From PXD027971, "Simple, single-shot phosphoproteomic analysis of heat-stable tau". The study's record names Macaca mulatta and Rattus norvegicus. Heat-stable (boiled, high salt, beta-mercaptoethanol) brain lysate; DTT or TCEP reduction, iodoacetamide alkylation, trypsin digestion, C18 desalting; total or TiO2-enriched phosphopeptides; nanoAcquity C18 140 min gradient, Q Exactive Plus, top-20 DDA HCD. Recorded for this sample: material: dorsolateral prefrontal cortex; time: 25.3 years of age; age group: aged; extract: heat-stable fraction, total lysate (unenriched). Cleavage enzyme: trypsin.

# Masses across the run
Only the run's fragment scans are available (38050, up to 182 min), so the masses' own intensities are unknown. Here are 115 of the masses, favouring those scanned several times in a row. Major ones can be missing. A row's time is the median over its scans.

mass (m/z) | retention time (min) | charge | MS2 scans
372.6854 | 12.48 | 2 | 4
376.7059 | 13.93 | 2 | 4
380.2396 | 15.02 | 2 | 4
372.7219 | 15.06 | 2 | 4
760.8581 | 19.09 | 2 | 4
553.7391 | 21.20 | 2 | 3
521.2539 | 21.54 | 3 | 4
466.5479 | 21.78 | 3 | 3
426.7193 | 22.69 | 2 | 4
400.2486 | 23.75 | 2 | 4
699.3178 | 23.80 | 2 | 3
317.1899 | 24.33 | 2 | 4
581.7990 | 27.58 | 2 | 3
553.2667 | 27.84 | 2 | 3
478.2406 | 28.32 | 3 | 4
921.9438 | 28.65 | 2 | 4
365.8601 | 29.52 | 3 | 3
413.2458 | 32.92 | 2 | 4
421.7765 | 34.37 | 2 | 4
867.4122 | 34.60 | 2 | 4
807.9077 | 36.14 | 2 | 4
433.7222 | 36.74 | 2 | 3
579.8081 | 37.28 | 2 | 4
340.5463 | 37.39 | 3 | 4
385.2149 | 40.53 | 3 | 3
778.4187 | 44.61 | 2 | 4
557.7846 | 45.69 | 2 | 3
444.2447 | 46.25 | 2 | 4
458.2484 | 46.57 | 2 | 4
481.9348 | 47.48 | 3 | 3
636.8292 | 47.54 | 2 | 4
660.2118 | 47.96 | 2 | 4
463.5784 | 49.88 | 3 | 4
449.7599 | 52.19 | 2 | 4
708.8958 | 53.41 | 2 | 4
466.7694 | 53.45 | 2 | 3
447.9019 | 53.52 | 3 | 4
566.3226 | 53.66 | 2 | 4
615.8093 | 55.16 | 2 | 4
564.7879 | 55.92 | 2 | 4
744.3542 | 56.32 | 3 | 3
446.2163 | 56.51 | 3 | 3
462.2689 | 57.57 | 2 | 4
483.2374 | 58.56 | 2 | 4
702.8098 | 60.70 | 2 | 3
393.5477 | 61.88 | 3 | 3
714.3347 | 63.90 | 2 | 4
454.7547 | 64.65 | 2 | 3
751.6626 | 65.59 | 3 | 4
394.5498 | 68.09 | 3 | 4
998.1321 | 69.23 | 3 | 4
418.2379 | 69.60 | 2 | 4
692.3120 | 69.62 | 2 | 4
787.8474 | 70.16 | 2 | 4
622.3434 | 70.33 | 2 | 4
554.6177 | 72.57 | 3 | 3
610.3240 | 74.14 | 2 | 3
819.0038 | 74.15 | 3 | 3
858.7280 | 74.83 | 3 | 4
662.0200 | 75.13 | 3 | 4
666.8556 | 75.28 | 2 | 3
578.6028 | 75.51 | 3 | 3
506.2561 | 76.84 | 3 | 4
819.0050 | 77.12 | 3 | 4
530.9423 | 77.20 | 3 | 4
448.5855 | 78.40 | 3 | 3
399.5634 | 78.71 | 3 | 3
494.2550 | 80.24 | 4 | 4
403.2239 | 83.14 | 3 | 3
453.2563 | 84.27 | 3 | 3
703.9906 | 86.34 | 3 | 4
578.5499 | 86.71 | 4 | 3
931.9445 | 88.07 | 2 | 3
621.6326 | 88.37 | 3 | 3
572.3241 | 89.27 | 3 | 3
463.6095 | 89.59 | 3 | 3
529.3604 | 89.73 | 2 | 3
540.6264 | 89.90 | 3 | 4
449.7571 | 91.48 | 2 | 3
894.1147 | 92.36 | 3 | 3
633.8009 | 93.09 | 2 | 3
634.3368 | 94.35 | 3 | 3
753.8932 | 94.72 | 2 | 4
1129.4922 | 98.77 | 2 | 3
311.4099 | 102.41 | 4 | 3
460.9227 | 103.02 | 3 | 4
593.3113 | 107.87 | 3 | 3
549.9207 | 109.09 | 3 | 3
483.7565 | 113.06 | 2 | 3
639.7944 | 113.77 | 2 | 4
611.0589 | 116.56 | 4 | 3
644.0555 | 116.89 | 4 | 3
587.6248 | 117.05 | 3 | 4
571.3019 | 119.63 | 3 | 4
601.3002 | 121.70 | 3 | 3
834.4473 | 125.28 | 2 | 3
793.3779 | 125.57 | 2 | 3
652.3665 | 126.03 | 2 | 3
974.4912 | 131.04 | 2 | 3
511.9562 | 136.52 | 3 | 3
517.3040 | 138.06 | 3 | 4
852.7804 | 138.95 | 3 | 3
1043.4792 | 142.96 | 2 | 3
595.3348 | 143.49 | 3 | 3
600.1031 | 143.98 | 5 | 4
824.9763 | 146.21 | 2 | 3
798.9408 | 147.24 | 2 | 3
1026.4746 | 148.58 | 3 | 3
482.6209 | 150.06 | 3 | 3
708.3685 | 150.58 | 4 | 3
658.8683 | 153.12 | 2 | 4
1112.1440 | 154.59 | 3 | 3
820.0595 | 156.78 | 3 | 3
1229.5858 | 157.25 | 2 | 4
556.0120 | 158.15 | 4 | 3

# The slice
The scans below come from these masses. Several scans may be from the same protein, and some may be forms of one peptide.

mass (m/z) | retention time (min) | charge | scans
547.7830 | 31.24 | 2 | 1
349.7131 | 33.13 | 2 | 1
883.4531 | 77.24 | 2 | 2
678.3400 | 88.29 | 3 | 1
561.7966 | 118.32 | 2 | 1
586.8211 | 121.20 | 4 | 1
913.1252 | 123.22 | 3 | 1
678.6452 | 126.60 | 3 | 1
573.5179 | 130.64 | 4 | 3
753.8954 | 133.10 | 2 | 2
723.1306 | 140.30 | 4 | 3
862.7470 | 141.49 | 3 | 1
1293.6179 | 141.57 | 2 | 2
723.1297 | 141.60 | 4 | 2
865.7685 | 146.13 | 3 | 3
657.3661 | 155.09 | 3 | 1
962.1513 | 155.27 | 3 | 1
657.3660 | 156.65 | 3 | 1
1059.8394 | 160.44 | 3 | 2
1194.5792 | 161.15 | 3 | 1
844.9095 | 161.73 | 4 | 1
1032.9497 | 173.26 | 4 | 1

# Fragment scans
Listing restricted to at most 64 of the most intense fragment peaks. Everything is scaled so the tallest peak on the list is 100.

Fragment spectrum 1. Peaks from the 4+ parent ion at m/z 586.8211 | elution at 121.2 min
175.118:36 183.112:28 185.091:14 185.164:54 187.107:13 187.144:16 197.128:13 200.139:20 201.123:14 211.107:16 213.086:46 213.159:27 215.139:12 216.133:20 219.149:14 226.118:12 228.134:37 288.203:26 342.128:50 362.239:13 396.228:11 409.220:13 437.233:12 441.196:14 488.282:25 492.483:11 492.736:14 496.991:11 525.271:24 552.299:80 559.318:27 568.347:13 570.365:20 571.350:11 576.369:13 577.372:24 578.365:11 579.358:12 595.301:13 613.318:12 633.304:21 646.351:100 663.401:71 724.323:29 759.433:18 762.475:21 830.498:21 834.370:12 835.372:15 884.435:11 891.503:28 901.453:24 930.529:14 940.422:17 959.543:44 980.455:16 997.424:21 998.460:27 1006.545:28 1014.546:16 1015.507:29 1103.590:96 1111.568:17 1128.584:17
Peak annotations: y3 +SKK 362.239 | y5 +TL 576.369 | y6 +S 663.401 | y7 +V 762.475 | y8 +E 891.503 | y9 +D 1006.545 | y10 +P 1103.590 | y10^2 552.299 | b2 +LN 228.134 | b9 1015.507 | b10 +L 1128.584 | b2-NH3 211.107 | b10-NH3 1111.568 | a2 200.139 | internal-PDE 342.128 | internal-PDEV 441.196
Rank 1: LNLDNTKDTLLPDEVSTLSKK - 99%

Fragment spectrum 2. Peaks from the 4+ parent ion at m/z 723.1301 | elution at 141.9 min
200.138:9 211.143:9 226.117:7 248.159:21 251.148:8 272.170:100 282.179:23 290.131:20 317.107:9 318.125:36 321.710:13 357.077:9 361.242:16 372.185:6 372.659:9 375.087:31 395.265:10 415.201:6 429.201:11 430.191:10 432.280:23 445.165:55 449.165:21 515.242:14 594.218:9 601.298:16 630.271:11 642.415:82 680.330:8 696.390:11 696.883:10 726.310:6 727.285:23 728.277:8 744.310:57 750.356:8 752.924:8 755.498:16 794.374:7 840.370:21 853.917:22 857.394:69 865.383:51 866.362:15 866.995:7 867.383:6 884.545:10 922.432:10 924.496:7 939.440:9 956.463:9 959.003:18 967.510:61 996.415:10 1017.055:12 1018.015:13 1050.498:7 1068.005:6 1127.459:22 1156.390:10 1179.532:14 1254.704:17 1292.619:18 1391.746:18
Peak annotations: y2 +TK 248.159 | y3 +L 361.242 | y4 +A 432.280 | y6 +PI 642.415 | y6^2 321.710 | y7 +L 755.498 | y8 +E 884.545 | y11 +NQQ 1254.704 | y12 +H 1391.746 | y12^2 696.390 | y13^2 +L 752.924 | y17^2 967.510 | y18^2 +V 1017.055 | b3 +NKE 372.185 | b5 +EE 630.271 | b6 +N 744.310 | b6^2 372.659 | b7 +L 857.394 | b7^2 429.201 | b8 +V 956.463 | b16^2 939.440 | b18^2 +QE 1068.005 | y17-NH3^2 959.003 | b2-NH3 226.117 | b6-H2O 726.310 | b6-NH3 727.285 | b7-NH3 840.370 | internal-LP 211.143 | internal-LH 251.148 | internal-PIA 282.179 | internal-SN[+0.9840]N 317.107 | internal-LPIA 395.265 | internal-SN[+0.9840]NI 430.191
Rank 1: NKEEENLVSN[+0.9840]NILHNQQELPIALTK - 50%; or NKEEENLVSNN[+0.9840]ILHNQQELPIALTK - 45%

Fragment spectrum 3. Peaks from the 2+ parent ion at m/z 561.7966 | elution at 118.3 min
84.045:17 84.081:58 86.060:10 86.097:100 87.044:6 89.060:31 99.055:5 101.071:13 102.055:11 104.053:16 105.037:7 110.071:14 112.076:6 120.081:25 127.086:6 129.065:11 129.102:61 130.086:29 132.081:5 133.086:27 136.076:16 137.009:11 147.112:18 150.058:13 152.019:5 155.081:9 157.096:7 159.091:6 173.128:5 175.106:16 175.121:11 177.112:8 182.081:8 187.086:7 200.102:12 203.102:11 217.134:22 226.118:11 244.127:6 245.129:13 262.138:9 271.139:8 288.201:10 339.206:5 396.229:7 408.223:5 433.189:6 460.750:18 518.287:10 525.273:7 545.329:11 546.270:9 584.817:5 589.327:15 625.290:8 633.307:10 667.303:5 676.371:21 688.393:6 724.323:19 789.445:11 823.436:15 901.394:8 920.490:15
Peak annotations: y1 +K 147.112 | y2 +D 262.138 | y5 +GII 545.329 | y6 +M 676.371 | y7 +F 823.436 | y8 +P 920.490 | y8^2 460.750 | b2 +TT 203.102 | y1-H2O 129.102 | y1-NH3 130.086 | y2-H2O 244.127 | a2 175.106 | internal-PFMG 433.189 | internal-PFMGI 546.270 | Imm-K-NH3 84.081 | Imm-L/I 86.097 | Imm-M 104.053 | Imm-F 120.081
Rank 1: TTPFMGIIDK - 99%

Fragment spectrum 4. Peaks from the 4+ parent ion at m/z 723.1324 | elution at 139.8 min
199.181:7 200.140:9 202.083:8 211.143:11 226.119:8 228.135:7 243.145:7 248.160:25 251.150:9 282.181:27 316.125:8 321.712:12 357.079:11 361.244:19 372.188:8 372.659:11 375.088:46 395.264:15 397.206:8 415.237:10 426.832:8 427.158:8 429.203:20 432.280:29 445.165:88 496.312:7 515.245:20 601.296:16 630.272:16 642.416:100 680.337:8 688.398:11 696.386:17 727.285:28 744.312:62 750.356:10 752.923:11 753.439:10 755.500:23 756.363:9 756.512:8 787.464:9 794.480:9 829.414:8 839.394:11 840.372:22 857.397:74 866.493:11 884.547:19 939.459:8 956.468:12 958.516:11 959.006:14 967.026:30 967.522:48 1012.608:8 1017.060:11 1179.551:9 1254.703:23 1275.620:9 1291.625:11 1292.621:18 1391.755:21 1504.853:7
Peak annotations: y2 +TK 248.160 | y3 +L 361.244 | y4 +A 432.280 | y6 +PI 642.416 | y6^2 321.712 | y7 +L 755.500 | y8 +E 884.547 | y9 +Q 1012.608 | y11 +NQ 1254.703 | y12 +H 1391.755 | y12^2 696.386 | y13 +L 1504.853 | y13^2 752.923 | y15^2 +NI 866.493 | y17^2 +SN[+0.9840] 967.522 | y18^2 +V 1017.060 | b2 +NK 243.145 | b3 +E 372.188 | b5 +EE 630.272 | b6 +N 744.312 | b6^2 372.659 | b7 +L 857.397 | b7^2 429.203 | b8 +V 956.468 | b16^2 939.459 | y17-H2O^2 958.516 | y17-NH3^2 959.006 | b2-NH3 226.119 | b6-NH3 727.285 | b7-H2O 839.394 | b7-NH3 840.372 | internal-NL-CO 200.140 | internal-LP 211.143 | internal-NL 228.135 | internal-LH 251.150 | internal-PIA 282.181 | internal-LPIA 395.264 | internal-PIALT 496.312
Rank 1: NKEEENLVSN[+0.9840]NILHNQQELPIALTK - 70%; or NKEEENLVSNNILHNQQELPIALTK with an M+1 precursor - 20%; or NKEEENLVSNN[+0.9840]ILHNQQELPIALTK - 10%

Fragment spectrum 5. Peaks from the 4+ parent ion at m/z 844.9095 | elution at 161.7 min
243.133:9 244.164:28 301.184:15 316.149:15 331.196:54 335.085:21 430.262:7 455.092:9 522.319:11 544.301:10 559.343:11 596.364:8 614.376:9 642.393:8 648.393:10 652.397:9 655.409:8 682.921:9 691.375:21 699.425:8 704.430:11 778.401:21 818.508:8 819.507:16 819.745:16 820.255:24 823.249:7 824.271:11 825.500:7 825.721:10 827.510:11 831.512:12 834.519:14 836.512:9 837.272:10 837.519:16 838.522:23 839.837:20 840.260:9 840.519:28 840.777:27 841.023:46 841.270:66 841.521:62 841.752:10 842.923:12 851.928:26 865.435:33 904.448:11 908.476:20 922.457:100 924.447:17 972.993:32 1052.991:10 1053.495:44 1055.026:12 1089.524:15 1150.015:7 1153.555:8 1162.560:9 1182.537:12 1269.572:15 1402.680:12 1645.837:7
Peak annotations: y2 +PK 244.164 | y3 +S 331.196 | y4 +V 430.262 | y5 +N 544.301 | y6 +F 691.375 | y7 +S 778.401 | y8 +S 865.435 | y9 +G 922.457 | y10 +M 1053.495 | y11 +E 1182.537 | y12 +S 1269.572 | b3 +AKT 301.184 | b15^2 851.928 | b16^2 +L 908.476 | b17^2 +E 972.993 | b20^2 +YSE 1162.560 | y9-H2O 904.448 | b15-H2O^2 842.923 | b19-NH3^2 1089.524 | b20-H2O^2 1153.555 | internal-EL 243.133
Rank 1: AKTPLVDRDLTEFSELEYSEMGSSFNVSPK - 99%

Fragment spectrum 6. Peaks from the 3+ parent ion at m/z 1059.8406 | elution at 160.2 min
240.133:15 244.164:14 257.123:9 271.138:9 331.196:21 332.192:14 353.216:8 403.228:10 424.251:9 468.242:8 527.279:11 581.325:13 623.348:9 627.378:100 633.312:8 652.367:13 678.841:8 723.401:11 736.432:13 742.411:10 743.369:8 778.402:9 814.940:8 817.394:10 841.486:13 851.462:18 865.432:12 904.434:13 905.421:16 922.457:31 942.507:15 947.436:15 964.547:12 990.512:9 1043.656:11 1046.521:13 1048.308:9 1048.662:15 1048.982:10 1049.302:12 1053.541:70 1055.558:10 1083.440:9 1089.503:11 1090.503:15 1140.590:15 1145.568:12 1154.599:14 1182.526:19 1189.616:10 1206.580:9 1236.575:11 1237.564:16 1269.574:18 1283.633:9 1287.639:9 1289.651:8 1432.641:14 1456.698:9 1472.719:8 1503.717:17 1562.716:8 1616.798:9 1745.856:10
Against scan 5, this peptide measures about 199.11 Da lighter. Shared peaks include scan 5's y2, y3, y7, y8, y9, y11 and y12.
Peak annotations: y2 +PK 244.164 | y3 +S 331.196 | y7 778.402 | y8 +S 865.432 | y9 +G 922.457 | y11 +EM 1182.526 | y12 +S 1269.574 | y13 +Y 1432.641 | b10 1140.590 | b11 +F 1287.639 | b13 +SE 1503.717 | b14 +L 1616.798 | b15 +E 1745.856 | y5-NH3 527.279 | y9-H2O 904.434 | y9-NH3 905.421 | b12-H2O^2 678.841 | b13-H2O^2 743.369
Rank 1: TPLVDRDLTEFSELEYSEMGSSFNVSPK - 90%

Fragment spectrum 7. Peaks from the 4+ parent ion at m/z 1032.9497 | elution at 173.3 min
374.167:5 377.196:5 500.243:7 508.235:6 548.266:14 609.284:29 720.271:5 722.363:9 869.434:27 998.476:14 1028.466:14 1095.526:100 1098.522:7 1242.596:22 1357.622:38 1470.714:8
Peak annotations: no assignments
Rank 1: none found

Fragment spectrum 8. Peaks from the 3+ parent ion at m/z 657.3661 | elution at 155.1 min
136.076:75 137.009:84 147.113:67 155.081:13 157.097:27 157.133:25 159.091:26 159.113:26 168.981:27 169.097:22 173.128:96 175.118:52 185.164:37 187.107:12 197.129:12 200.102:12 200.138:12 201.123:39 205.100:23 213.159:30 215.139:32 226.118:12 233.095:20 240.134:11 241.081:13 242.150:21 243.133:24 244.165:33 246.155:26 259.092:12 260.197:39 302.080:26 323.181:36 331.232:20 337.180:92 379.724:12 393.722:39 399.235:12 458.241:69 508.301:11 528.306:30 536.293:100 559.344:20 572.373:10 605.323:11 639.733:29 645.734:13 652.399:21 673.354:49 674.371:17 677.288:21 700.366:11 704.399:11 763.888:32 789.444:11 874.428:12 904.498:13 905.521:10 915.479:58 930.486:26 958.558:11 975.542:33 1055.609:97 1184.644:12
Peak annotations: y1 +K 147.113 | y2 +L 260.197 | y3 +A 331.232 | y6 +AGL 572.373 | y10 958.558 | y11 +P 1055.609 | y11^2 528.306 | y12 +E 1184.644 | b3 +RLE 399.235 | b4 +H 536.293 | b5 +H 673.354 | b5^2 337.180 | b6^2 +L 393.722 | b7 +E 915.479 | b7^2 458.241 | b14^2 763.888 | a4 508.301 | internal-LAG 242.150
Rank 1: RLEHHLEPGDTLAGLALK - 99%

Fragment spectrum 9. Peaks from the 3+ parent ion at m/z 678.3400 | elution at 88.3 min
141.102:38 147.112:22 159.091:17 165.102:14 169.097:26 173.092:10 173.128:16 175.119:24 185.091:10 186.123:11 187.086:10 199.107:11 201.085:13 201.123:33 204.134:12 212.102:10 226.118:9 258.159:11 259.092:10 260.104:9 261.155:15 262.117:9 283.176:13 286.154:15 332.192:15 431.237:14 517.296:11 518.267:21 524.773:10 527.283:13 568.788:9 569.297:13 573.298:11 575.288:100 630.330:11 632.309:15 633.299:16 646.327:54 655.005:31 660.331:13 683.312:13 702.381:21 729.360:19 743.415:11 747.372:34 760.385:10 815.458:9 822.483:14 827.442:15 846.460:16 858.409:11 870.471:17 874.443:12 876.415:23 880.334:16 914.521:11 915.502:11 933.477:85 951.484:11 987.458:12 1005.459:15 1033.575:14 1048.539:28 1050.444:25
Peak annotations: y1 +K 147.112 | y2 +G 204.134 | y3 +G 261.155 | y4 +A 332.192 | y15^2 760.385 | y17^2 +EV 874.443 | b2 +VW 286.154 | y2-H2O 186.123 | a2 258.159 | Imm-W 159.091
Rank 1: VWEVKDSKEDSDVLAAGGK - 90%
Further peaks fit a co-eluting peptide: WAGNSLAASTAEETAGSAQGR (3+, m/z 678.99): y1 175.119 | y4 431.237 | y5 518.267 | y6 575.288 | y7 646.327 | y8 747.372 | b9 858.409 | y9 876.415 | y10 1005.459

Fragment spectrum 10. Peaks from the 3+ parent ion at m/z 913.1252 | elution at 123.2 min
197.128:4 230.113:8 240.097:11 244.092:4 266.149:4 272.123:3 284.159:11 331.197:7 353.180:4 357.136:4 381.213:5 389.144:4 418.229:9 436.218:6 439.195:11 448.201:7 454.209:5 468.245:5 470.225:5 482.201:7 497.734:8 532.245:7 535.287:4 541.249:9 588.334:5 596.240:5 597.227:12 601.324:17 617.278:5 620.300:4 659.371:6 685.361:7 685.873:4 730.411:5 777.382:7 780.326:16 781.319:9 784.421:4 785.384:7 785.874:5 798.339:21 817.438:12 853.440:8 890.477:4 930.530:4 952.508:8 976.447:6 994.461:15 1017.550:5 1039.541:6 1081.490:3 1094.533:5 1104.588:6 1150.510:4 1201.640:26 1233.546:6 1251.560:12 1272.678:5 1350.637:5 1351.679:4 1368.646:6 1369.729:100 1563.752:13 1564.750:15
Peak annotations: y3 +PSK 331.197 | y4 +S 418.229 | y6 +AV 588.334 | y7 +A 659.371 | y8 +A 730.411 | y9 +S 817.438 | y10 +L 930.530 | y11 +S 1017.550 | y12 +S 1104.588 | y13 +P 1201.640 | y13^2 601.324 | y14 +A 1272.678 | y15 +P 1369.729 | b7 798.339 | b9 +PV 994.461 | b10 +S 1081.490 | b13 +STV 1368.646 | b4-NH3 482.201 | b5-H2O 596.240 | b5-NH3 597.227 | b7-H2O 780.326 | b7-NH3 781.319 | b9-H2O 976.447 | b11-H2O 1150.510 | b12-H2O 1251.560 | b13-H2O 1350.637 | internal-PV 197.128 | internal-SAA 230.113 | internal-PAP 266.149 | internal-PSS 272.123 | internal-SPV 284.159 | internal-PAPS 353.180 | internal-PSPV 381.213 | internal-SWD 389.144 | internal-PSPVS 468.245
Rank 1: QPSWDPSPVSSTVPAPSSLSAAAVSPSK - 99%

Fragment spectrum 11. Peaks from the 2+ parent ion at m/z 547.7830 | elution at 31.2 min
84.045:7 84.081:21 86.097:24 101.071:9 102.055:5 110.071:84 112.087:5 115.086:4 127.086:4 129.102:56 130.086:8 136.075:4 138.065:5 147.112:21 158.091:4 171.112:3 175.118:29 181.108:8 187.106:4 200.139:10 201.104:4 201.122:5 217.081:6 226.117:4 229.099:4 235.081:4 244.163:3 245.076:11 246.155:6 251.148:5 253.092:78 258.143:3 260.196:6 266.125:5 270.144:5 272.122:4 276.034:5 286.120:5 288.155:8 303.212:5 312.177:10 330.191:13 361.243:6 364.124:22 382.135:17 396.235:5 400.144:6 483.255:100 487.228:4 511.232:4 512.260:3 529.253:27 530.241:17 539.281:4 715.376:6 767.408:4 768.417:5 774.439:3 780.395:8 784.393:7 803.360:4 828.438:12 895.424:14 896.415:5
Peak annotations: y1 +R 175.118 | y2 +K 303.212 | y6 780.395 | y7 +D 895.424 | y8^2 +K 512.260 | b2 +AK 200.139 | y1-NH3 158.091 | Imm-E-H2O 84.045 | Imm-K-NH3 84.081 | Imm-E 102.055 | Imm-R-NH3 112.087
Rank 1: AKDSFNEKR - 90%

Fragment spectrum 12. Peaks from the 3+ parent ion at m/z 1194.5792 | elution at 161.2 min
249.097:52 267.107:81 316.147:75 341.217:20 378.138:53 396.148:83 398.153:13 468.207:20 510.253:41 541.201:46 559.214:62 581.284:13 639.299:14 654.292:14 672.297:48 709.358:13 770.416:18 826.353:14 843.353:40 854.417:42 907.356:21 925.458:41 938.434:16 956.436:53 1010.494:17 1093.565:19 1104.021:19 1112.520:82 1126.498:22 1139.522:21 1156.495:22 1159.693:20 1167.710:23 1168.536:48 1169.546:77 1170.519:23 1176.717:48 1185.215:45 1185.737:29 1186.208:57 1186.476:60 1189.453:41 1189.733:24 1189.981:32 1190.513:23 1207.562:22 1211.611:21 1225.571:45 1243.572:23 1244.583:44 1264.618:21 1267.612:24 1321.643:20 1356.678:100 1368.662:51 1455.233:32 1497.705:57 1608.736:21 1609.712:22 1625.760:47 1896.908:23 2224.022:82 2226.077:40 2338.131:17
Peak annotations: y4 510.253 | y5 +E 639.299 | y7 +SK 854.417 | y8 +A 925.458 | y10 +NE 1168.536 | y11 +V 1267.612 | y12 +T 1368.662 | y13 +E 1497.705 | y14 +Q 1625.760 | y17 +GTL 1896.908 | y20 +PTE 2224.022 | y20^2 1112.520 | b2 +EH 267.107 | b3 +E 396.148 | b4 +Y 559.214 | b5 +L 672.297 | b7 +GN 843.353 | b8 +L 956.436 | b11 +STV 1243.572 | b12 +L 1356.678 | y14-NH3 1608.736 | y20-NH3^2 1104.021 | b2-H2O 249.097 | b3-H2O 378.138 | b4-H2O 541.201 | b5-H2O 654.292 | b8-H2O 938.434 | b10-H2O 1126.498 | b11-H2O 1225.571 | y10 iso1 1169.546 | b11 iso1 1244.583
Rank 1: EHEYLGNLSTVLPTEGTLQETVNEASKEFSEK with an M+2 precursor - 99%

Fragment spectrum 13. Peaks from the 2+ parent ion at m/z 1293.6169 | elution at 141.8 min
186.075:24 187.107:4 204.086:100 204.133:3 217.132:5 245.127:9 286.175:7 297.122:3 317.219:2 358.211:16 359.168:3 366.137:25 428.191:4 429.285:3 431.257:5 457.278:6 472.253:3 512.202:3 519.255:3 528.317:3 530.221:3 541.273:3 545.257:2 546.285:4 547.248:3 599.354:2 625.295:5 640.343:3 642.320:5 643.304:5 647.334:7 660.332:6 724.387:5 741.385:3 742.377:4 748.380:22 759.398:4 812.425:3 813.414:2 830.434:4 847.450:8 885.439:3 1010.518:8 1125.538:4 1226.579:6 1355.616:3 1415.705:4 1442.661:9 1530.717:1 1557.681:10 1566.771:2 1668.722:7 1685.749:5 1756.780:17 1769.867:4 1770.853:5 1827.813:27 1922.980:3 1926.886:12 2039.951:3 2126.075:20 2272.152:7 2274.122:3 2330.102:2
Peak annotations: y2 +GK 204.133 | y3 +L 317.219 | y4 +N 431.257 | y5 +D 546.285 | y6 +T 647.334 | y7 +T 748.380 | y8 +V 847.450 | y9 +Y 1010.518 | y10 +D 1125.538 | y11 +T 1226.579 | y12 +E 1355.616 | y13 +S 1442.661 | y14 +D 1557.681 | y15 +Q 1685.749 | y16 +A 1756.780 | y17 +A 1827.813 | y18 +V 1926.886 | y19 +L 2039.951 | b5 547.248 | b6 +L 660.332 | b7 +V 759.398 | b8 +A 830.434 | y2-NH3 187.107 | y15-NH3 1668.722 | b5-NH3 530.221 | b6-H2O 642.320 | b6-NH3 643.304 | b7-H2O 741.385 | b7-NH3 742.377 | b8-H2O 812.425 | b8-NH3 813.414 | a5 519.255 | internal-PF-CO 217.132 | internal-PF 245.127 | internal-PFL 358.211 | internal-NPF 359.168 | internal-PFLV 457.278 | internal-NPFL 472.253 | internal-PFLVA 528.317 | internal-PFLVAA 599.354
Rank 1: TSNPFLVAAQDSETDYVTTDNLGK - 99%

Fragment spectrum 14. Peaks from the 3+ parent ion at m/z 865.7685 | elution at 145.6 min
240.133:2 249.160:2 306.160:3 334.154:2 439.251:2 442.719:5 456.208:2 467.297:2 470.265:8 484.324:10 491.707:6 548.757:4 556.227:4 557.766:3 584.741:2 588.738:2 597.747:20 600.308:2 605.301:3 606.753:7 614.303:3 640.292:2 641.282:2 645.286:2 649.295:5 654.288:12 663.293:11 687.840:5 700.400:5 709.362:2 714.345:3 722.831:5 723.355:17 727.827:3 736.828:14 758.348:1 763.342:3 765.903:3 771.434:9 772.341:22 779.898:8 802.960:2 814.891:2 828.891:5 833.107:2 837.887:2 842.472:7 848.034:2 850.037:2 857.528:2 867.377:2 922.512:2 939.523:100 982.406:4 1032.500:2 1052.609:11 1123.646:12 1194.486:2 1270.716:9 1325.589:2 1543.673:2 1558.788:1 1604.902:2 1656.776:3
Peak annotations: y4 484.324 | y6 +SE 700.400 | y7 +A 771.434 | y8 +A 842.472 | y9 +P 939.523 | y9^2 470.265 | y10 +L 1052.609 | y11 +A 1123.646 | y12 +F 1270.716 | b8 867.377 | b9 +D 982.406 | b9^2 491.707 | b10^2 +E 556.227 | b11^2 +T 606.753 | b12 +L 1325.589 | b12^2 663.293 | b13^2 +F 736.828 | b14 +A 1543.673 | b14^2 772.341 | b15 +L 1656.776 | b15^2 828.891 | y4-NH3 467.297 | b4-H3PO4 439.251 | b9-H3PO4^2 442.719 | b11-H2O 1194.486 | b11-H3PO4^2 557.766 | b11-H2O^2 597.747 | b12-H3PO4^2 614.303 | b12-H2O^2 654.288 | b13-H3PO4^2 687.840 | b13-H2O^2 727.827 | b14-H3PO4^2 723.355 | b14-H2O^2 763.342 | b15-H3PO4 1558.788 | b15-H3PO4^2 779.898 | precursor-H3PO4^3 833.107 | internal-PAA 240.133 | internal-PAASE 456.208
Rank 1: RRGS[+79.9663]SGSVDETLFALPAASEPVIR - 50%; or RRGSS[+79.9663]GSVDETLFALPAASEPVIR - 30%; or RRGSSGS[+79.9663]VDETLFALPAASEPVIR - 15%

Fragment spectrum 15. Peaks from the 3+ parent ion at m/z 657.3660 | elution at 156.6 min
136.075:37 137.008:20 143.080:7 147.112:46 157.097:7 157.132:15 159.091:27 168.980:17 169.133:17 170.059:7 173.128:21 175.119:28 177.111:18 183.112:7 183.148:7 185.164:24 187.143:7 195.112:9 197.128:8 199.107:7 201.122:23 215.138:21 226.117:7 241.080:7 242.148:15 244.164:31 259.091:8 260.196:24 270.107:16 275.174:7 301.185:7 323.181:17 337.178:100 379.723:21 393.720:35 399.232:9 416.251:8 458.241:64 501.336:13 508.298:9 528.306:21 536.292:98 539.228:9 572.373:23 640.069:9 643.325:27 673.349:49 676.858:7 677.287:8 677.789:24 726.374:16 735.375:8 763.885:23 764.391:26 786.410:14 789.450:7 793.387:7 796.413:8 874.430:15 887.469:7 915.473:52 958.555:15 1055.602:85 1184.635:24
Same precursor as scan 8, but 2 min later. The peaks in common include that scan's b14^2, y1, y2, y6, y10, y11, y11^2 and y12.
Peak annotations: y1 +K 147.112 | y2 +L 260.196 | y5 +GLA 501.336 | y6 +A 572.373 | y10 958.555 | y11 +P 1055.602 | y11^2 528.306 | y12 +E 1184.635 | b3 +RLE 399.232 | b4 +H 536.292 | b5 +H 673.349 | b5^2 337.178 | b6^2 +L 393.720 | b7 +E 915.473 | b7^2 458.241 | b13^2 735.375 | b14^2 +G 763.885 | b13-H2O^2 726.374 | a4 508.298 | internal-TL-CO 187.143 | internal-TL-H2O 197.128 | internal-TL 215.138 | internal-LAG 242.148 | internal-PGD 270.107 | b14^2 iso1 764.391
Rank 1: RLEHHLEPGDTLAGLALK - 99%

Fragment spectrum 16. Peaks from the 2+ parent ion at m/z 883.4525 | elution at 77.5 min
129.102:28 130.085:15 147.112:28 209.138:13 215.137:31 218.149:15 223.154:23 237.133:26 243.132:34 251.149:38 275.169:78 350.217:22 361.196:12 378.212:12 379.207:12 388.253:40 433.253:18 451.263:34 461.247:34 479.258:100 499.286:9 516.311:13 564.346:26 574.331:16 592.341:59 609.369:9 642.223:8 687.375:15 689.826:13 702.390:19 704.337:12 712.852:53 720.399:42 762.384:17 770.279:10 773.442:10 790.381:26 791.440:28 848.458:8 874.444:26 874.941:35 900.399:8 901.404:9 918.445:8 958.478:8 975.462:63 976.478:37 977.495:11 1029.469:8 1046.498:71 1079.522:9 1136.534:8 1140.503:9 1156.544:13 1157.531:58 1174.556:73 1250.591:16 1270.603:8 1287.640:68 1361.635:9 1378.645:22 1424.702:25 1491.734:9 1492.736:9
Peak annotations: no assignments
Rank 1: not identified

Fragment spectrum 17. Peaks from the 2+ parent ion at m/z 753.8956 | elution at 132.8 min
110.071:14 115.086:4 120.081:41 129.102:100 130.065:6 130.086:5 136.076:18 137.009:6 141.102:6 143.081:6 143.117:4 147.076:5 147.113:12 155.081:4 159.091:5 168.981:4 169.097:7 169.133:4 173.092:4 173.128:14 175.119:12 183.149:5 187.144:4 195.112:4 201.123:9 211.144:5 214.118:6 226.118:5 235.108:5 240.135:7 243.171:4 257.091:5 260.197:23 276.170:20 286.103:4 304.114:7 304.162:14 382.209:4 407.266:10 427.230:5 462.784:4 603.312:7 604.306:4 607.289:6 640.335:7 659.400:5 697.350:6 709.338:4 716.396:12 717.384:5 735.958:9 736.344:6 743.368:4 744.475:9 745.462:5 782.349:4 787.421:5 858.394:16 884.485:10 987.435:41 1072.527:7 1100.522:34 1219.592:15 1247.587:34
Peak annotations: y2 +KL 260.197 | y3 +F 407.266 | b6 743.368 | b7 +D 858.394 | b8 +E 987.435 | b9 +I 1100.522 | b10 +F 1247.587 | y2-NH3 243.171 | a2 187.144 | a9 1072.527 | a10 1219.592 | Imm-F 120.081
Rank 1: TLRDQEDEIFKL - 90%

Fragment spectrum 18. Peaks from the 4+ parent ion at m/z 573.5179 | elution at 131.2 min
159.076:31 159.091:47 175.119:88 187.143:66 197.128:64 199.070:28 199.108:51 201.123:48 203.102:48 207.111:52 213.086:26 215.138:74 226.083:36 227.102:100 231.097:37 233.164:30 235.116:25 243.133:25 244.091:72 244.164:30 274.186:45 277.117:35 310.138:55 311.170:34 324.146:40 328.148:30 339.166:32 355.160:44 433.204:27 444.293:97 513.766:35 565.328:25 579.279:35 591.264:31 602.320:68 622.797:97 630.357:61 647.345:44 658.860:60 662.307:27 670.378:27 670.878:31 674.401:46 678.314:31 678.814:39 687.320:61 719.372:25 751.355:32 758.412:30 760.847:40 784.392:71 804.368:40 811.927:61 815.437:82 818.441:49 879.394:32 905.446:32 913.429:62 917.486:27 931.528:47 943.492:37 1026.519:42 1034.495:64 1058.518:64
Peak annotations: y6 784.392 | y7 +E 913.429 | y8 +I 1026.519 | y8^2 513.766 | y9^2 +M 579.279 | y10^2 +S 622.797 | y11^2 +E 687.320 | y12^2 +F 760.847 | y13^2 +S 804.368 | b2 +EN 244.091 | y11-H2O^2 678.314 | y11-NH3^2 678.814 | b2-H2O 226.083 | b3-H2O 339.166 | internal-PET-H2O 310.138 | internal-PET 328.148
Rank 1: ENLPETSFESMIEHENKEK - 99%
Further peaks fit a co-eluting peptide: APHWTSAQLTEASAHSHPPEIKDQGGAGEGLVR (6+, m/z 573.29): y1 175.119 | y2 274.186 | y4 444.293 | y6 630.357 | y8 758.412 | y9 815.437 | y10 943.492 | y11 1058.518

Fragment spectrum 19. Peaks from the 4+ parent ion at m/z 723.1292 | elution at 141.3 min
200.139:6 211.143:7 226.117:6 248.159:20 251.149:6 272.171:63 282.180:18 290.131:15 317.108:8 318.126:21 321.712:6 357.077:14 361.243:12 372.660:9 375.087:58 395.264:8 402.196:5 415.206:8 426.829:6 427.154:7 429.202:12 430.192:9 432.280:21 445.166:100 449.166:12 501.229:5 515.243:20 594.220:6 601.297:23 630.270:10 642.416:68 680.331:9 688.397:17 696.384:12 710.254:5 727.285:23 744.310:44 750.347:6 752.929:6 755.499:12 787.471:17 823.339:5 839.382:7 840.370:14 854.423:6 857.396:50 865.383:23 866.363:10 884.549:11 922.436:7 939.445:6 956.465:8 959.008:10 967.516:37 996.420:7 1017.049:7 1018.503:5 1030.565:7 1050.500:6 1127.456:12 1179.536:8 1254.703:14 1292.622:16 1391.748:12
Peak annotations: y2 +TK 248.159 | y3 +L 361.243 | y4 +A 432.280 | y6 +PI 642.416 | y6^2 321.712 | y7 +L 755.499 | y8 +E 884.549 | y11 +NQQ 1254.703 | y12 +H 1391.748 | y12^2 696.384 | y13^2 +L 752.929 | y17^2 967.516 | y18^2 +V 1017.049 | b4 501.229 | b5 +E 630.270 | b6 +N 744.310 | b6^2 372.660 | b7 +L 857.396 | b7^2 429.202 | b8 +V 956.465 | b16^2 939.445 | y17-NH3^2 959.008 | b2-NH3 226.117 | b6-NH3 727.285 | b7-H2O 839.382 | b7-NH3 840.370 | internal-LP 211.143 | internal-LH 251.149 | internal-PIA 282.180 | internal-SN[+0.9840]N 317.108 | internal-LPIA 395.264 | internal-SN[+0.9840]NI 430.192
Rank 1: NKEEENLVSN[+0.9840]NILHNQQELPIALTK - 50%; or NKEEENLVSNN[+0.9840]ILHNQQELPIALTK - 45%

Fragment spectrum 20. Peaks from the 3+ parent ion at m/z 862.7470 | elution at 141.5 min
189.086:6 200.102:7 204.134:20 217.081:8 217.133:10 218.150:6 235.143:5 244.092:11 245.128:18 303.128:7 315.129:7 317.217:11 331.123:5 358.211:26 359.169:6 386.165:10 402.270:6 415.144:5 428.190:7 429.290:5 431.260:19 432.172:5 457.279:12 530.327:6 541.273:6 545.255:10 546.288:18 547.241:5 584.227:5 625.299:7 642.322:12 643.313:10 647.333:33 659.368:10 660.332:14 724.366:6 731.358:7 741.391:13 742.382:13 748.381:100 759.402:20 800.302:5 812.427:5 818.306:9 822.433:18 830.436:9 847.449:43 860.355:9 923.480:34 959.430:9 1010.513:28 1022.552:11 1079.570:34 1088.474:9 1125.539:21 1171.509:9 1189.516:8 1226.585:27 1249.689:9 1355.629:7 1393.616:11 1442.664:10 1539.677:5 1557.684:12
Same neutral mass as scan 13, in a different charge state and at about the same time. The peaks in common include that scan's y7, y8, y9, y10, y11, y12, y13 and y14.
Peak annotations: y2 +GK 204.134 | y3 +L 317.217 | y4 +N 431.260 | y5 +D 546.288 | y6 +T 647.333 | y7 +T 748.381 | y8 +V 847.449 | y9 +Y 1010.513 | y10 +D 1125.539 | y11 +T 1226.585 | y12 +E 1355.629 | y13 +S 1442.664 | y14 +D 1557.684 | b2 +TS 189.086 | b3 +N 303.128 | b6 +PFL 660.332 | b7 +V 759.402 | b8 +A 830.436 | y7-NH3 731.358 | y14-H2O 1539.677 | b6-H2O 642.322 | b6-NH3 643.313 | b7-H2O 741.391 | b7-NH3 742.382 | b8-H2O 812.427 | internal-AQ 200.102 | internal-SE 217.081 | internal-PF-CO 217.133 | internal-QD 244.092 | internal-PF 245.128 | internal-AQD 315.129 | internal-QDS 331.123 | internal-PFL 358.211 | internal-NPF 359.169 | internal-AAQD 386.165 | internal-TTDN 432.172 | internal-PFLV 457.279
Rank 1: TSNPFLVAAQDSETDYVTTDNLGK - 99%
Further peaks fit a co-eluting peptide: KTEEAGDEVETFGLGVTYEQALAK (3+, m/z 862.43): y2 218.150 | y4 402.270 | y5 530.327 | y6 659.368 | y7 822.433 | b8 860.355 | y8 923.480 | b9 959.430 | y9 1022.552 | y10 1079.570 | b10 1088.474 | b11 1189.516 | b13 1393.616

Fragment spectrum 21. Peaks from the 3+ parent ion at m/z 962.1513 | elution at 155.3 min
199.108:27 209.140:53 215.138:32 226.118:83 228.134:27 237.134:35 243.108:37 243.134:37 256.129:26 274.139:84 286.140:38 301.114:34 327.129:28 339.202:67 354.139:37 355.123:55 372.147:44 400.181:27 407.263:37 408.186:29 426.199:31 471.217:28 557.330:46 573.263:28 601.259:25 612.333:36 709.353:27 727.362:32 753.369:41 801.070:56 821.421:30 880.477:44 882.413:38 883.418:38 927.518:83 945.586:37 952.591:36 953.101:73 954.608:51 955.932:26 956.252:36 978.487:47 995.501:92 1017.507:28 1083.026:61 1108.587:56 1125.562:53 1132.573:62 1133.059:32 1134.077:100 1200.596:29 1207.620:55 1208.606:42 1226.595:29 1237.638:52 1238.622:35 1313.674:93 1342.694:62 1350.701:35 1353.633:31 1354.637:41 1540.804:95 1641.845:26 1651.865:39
Peak annotations: y3 +FLK 407.263 | y8 880.477 | y9 +D 995.501 | y10 +H 1132.573 | y12 +PI 1342.694 | y14 +PT 1540.804 | y15 +T 1641.845 | y15^2 821.421 | y18^2 +GQE 978.487 | y21^2 +PTL 1134.077 | y22^2 +F 1207.620 | b3 +ANG 243.108 | b4 +E 372.147 | b5 +V 471.217 | y21-NH3^2 1125.562 | b4-H2O 354.139 | b4-NH3 355.123 | b6-NH3 601.259 | internal-GEV 286.140 | internal-NGE 301.114 | internal-NGEV 400.181
Rank 1: ANGEVFPTLGQETPTPIHDLSASDFLK - 90%

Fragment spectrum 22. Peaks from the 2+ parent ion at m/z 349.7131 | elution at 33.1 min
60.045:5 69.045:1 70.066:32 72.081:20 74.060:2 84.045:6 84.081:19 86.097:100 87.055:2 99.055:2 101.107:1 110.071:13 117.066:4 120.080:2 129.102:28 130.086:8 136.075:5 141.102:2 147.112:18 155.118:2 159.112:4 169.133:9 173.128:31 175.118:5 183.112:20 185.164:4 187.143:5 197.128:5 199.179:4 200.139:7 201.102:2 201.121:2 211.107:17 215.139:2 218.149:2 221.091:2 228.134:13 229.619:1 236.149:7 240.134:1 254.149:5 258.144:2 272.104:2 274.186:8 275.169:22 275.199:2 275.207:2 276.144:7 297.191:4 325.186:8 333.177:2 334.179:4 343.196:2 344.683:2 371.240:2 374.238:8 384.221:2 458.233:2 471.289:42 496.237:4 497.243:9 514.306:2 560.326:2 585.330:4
Peak annotations: y1 +K 147.112 | y2 +A 218.149 | y3 +G 275.169 | y4 +V 374.238 | y5 +P 471.289 | y5^2 236.149 | y6 +N 585.330 | b2 +LN 228.134 | b3 +P 325.186 | y1-H2O 129.102 | y1-NH3 130.086 | y2-NH3 201.121 | y3-NH3 258.144 | b2-NH3 211.107 | a2 200.139 | a3 297.191 | internal-PV-CO 169.133 | internal-PV 197.128 | internal-PVG 254.149 | Imm-P 70.066 | Imm-V 72.081 | Imm-K-NH3 84.081 | Imm-L/I 86.097 | Imm-N 87.055 | Imm-K 101.107
Rank 1: LNPVGAK - 99%

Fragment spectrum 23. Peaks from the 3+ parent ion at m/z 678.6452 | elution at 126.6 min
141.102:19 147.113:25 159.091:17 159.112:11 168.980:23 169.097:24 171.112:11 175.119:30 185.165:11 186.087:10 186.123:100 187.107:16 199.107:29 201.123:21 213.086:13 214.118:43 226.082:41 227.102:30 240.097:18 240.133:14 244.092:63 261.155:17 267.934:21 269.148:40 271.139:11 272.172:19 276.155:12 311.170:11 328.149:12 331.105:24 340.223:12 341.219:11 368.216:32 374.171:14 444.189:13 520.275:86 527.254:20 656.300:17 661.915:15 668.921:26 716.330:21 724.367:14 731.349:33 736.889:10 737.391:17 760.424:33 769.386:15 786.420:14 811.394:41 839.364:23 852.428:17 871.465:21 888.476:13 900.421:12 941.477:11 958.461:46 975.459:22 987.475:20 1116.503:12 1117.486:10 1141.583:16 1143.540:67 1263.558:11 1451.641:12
Relative to scan 18, this peptide measures about 257.13 Da lighter. Shared peaks include scan 18's b2. Shifted by that mass: that scan's y6 to 527.254 (y4 here), y7 to 656.300 (y5 here), y8 to 769.386 (y6 here).
Peak annotations: y1 +K 147.113 | y2 +N 261.155 | y4 +HE 527.254 | y5 +E 656.300 | y6 +I 769.386 | y7 +M 900.421 | y9 +ES 1116.503 | y10 +F 1263.558 | y12 +TS 1451.641 | y14^2 +PE 839.364 | b2 +EN 244.092 | b2-H2O 226.082 | b10-NH3 1117.486
Rank 1: ENLPETSFESMIEHENK - 99%
Further peaks fit a co-eluting peptide: NVGQFSGFPFEK (2+, m/z 678.83): b2 214.118 | b3 271.139 | y2 276.155 | y4 520.275 | y6 724.367 | y7 811.394 | y8 958.461 | y10 1143.540

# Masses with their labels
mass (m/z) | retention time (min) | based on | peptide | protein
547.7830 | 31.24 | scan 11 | AKDSFNEKR | RTN4
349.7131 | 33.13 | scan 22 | LNPVGAK | GRPEL1
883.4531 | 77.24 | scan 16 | unknown | -
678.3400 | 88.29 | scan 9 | VWEVKDSKEDSDVLAAGGK | RTN4
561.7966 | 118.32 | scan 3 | TTPFMGIIDK | TANC2
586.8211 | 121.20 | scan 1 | LNLDNTKDTLLPDEVSTLSKK | RTN4
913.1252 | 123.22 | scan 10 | QPSWDPSPVSSTVPAPSSLSAAAVSPSK | RTN4
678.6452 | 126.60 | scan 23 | ENLPETSFESMIEHENK | RTN4
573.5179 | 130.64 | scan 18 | ENLPETSFESMIEHENKEK | RTN4
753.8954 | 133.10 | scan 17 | TLRDQEDEIFKL | LYSMD1
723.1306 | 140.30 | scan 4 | NKEEENLVSN[+0.9840]NILHNQQELPIALTK (modification uncertain) | RTN4
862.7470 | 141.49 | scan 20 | TSNPFLVAAQDSETDYVTTDNLGK | RTN4
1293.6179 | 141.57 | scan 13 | TSNPFLVAAQDSETDYVTTDNLGK | RTN4
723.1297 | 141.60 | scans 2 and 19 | NKEEENLVSN[+0.9840]NILHNQQELPIALTK (site uncertain) | RTN4
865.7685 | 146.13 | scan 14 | RRGS[+79.9663]SGSVDETLFALPAASEPVIR (site uncertain) | RTN4
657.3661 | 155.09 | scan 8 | RLEHHLEPGDTLAGLALK | LYSMD1
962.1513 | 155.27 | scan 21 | ANGEVFPTLGQETPTPIHDLSASDFLK | LYSMD1
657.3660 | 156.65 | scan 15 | RLEHHLEPGDTLAGLALK | LYSMD1
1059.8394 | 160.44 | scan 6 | TPLVDRDLTEFSELEYSEMGSSFNVSPK | RTN4
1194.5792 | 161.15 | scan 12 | EHEYLGNLSTVLPTEGTLQETVNEASKEFSEK with an M+2 precursor | RTN4
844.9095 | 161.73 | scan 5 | AKTPLVDRDLTEFSELEYSEMGSSFNVSPK | RTN4
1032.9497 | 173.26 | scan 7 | unknown | -

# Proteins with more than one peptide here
- Scans 1, 2, 4, 5, 6, 9, 10, 11, 12, 13, 14, 18, 19, 20 and 23: 12 peptides of Reticulon (RTN4, F6UZQ6). These scans cover residues 105-132, 178-201, 249-310, 328-352, 366-374, 394-412, 515-538, 770-788 and 806-826 of its 1193 residues.
- Scans 8, 15, 17 and 21: 3 peptides of LysM and putative peptidoglycan-binding domain-containing protein 1 (LYSMD1, H9Z8T1). These scans cover residues 39-56, 133-159 and 216-227 of its 227 residues.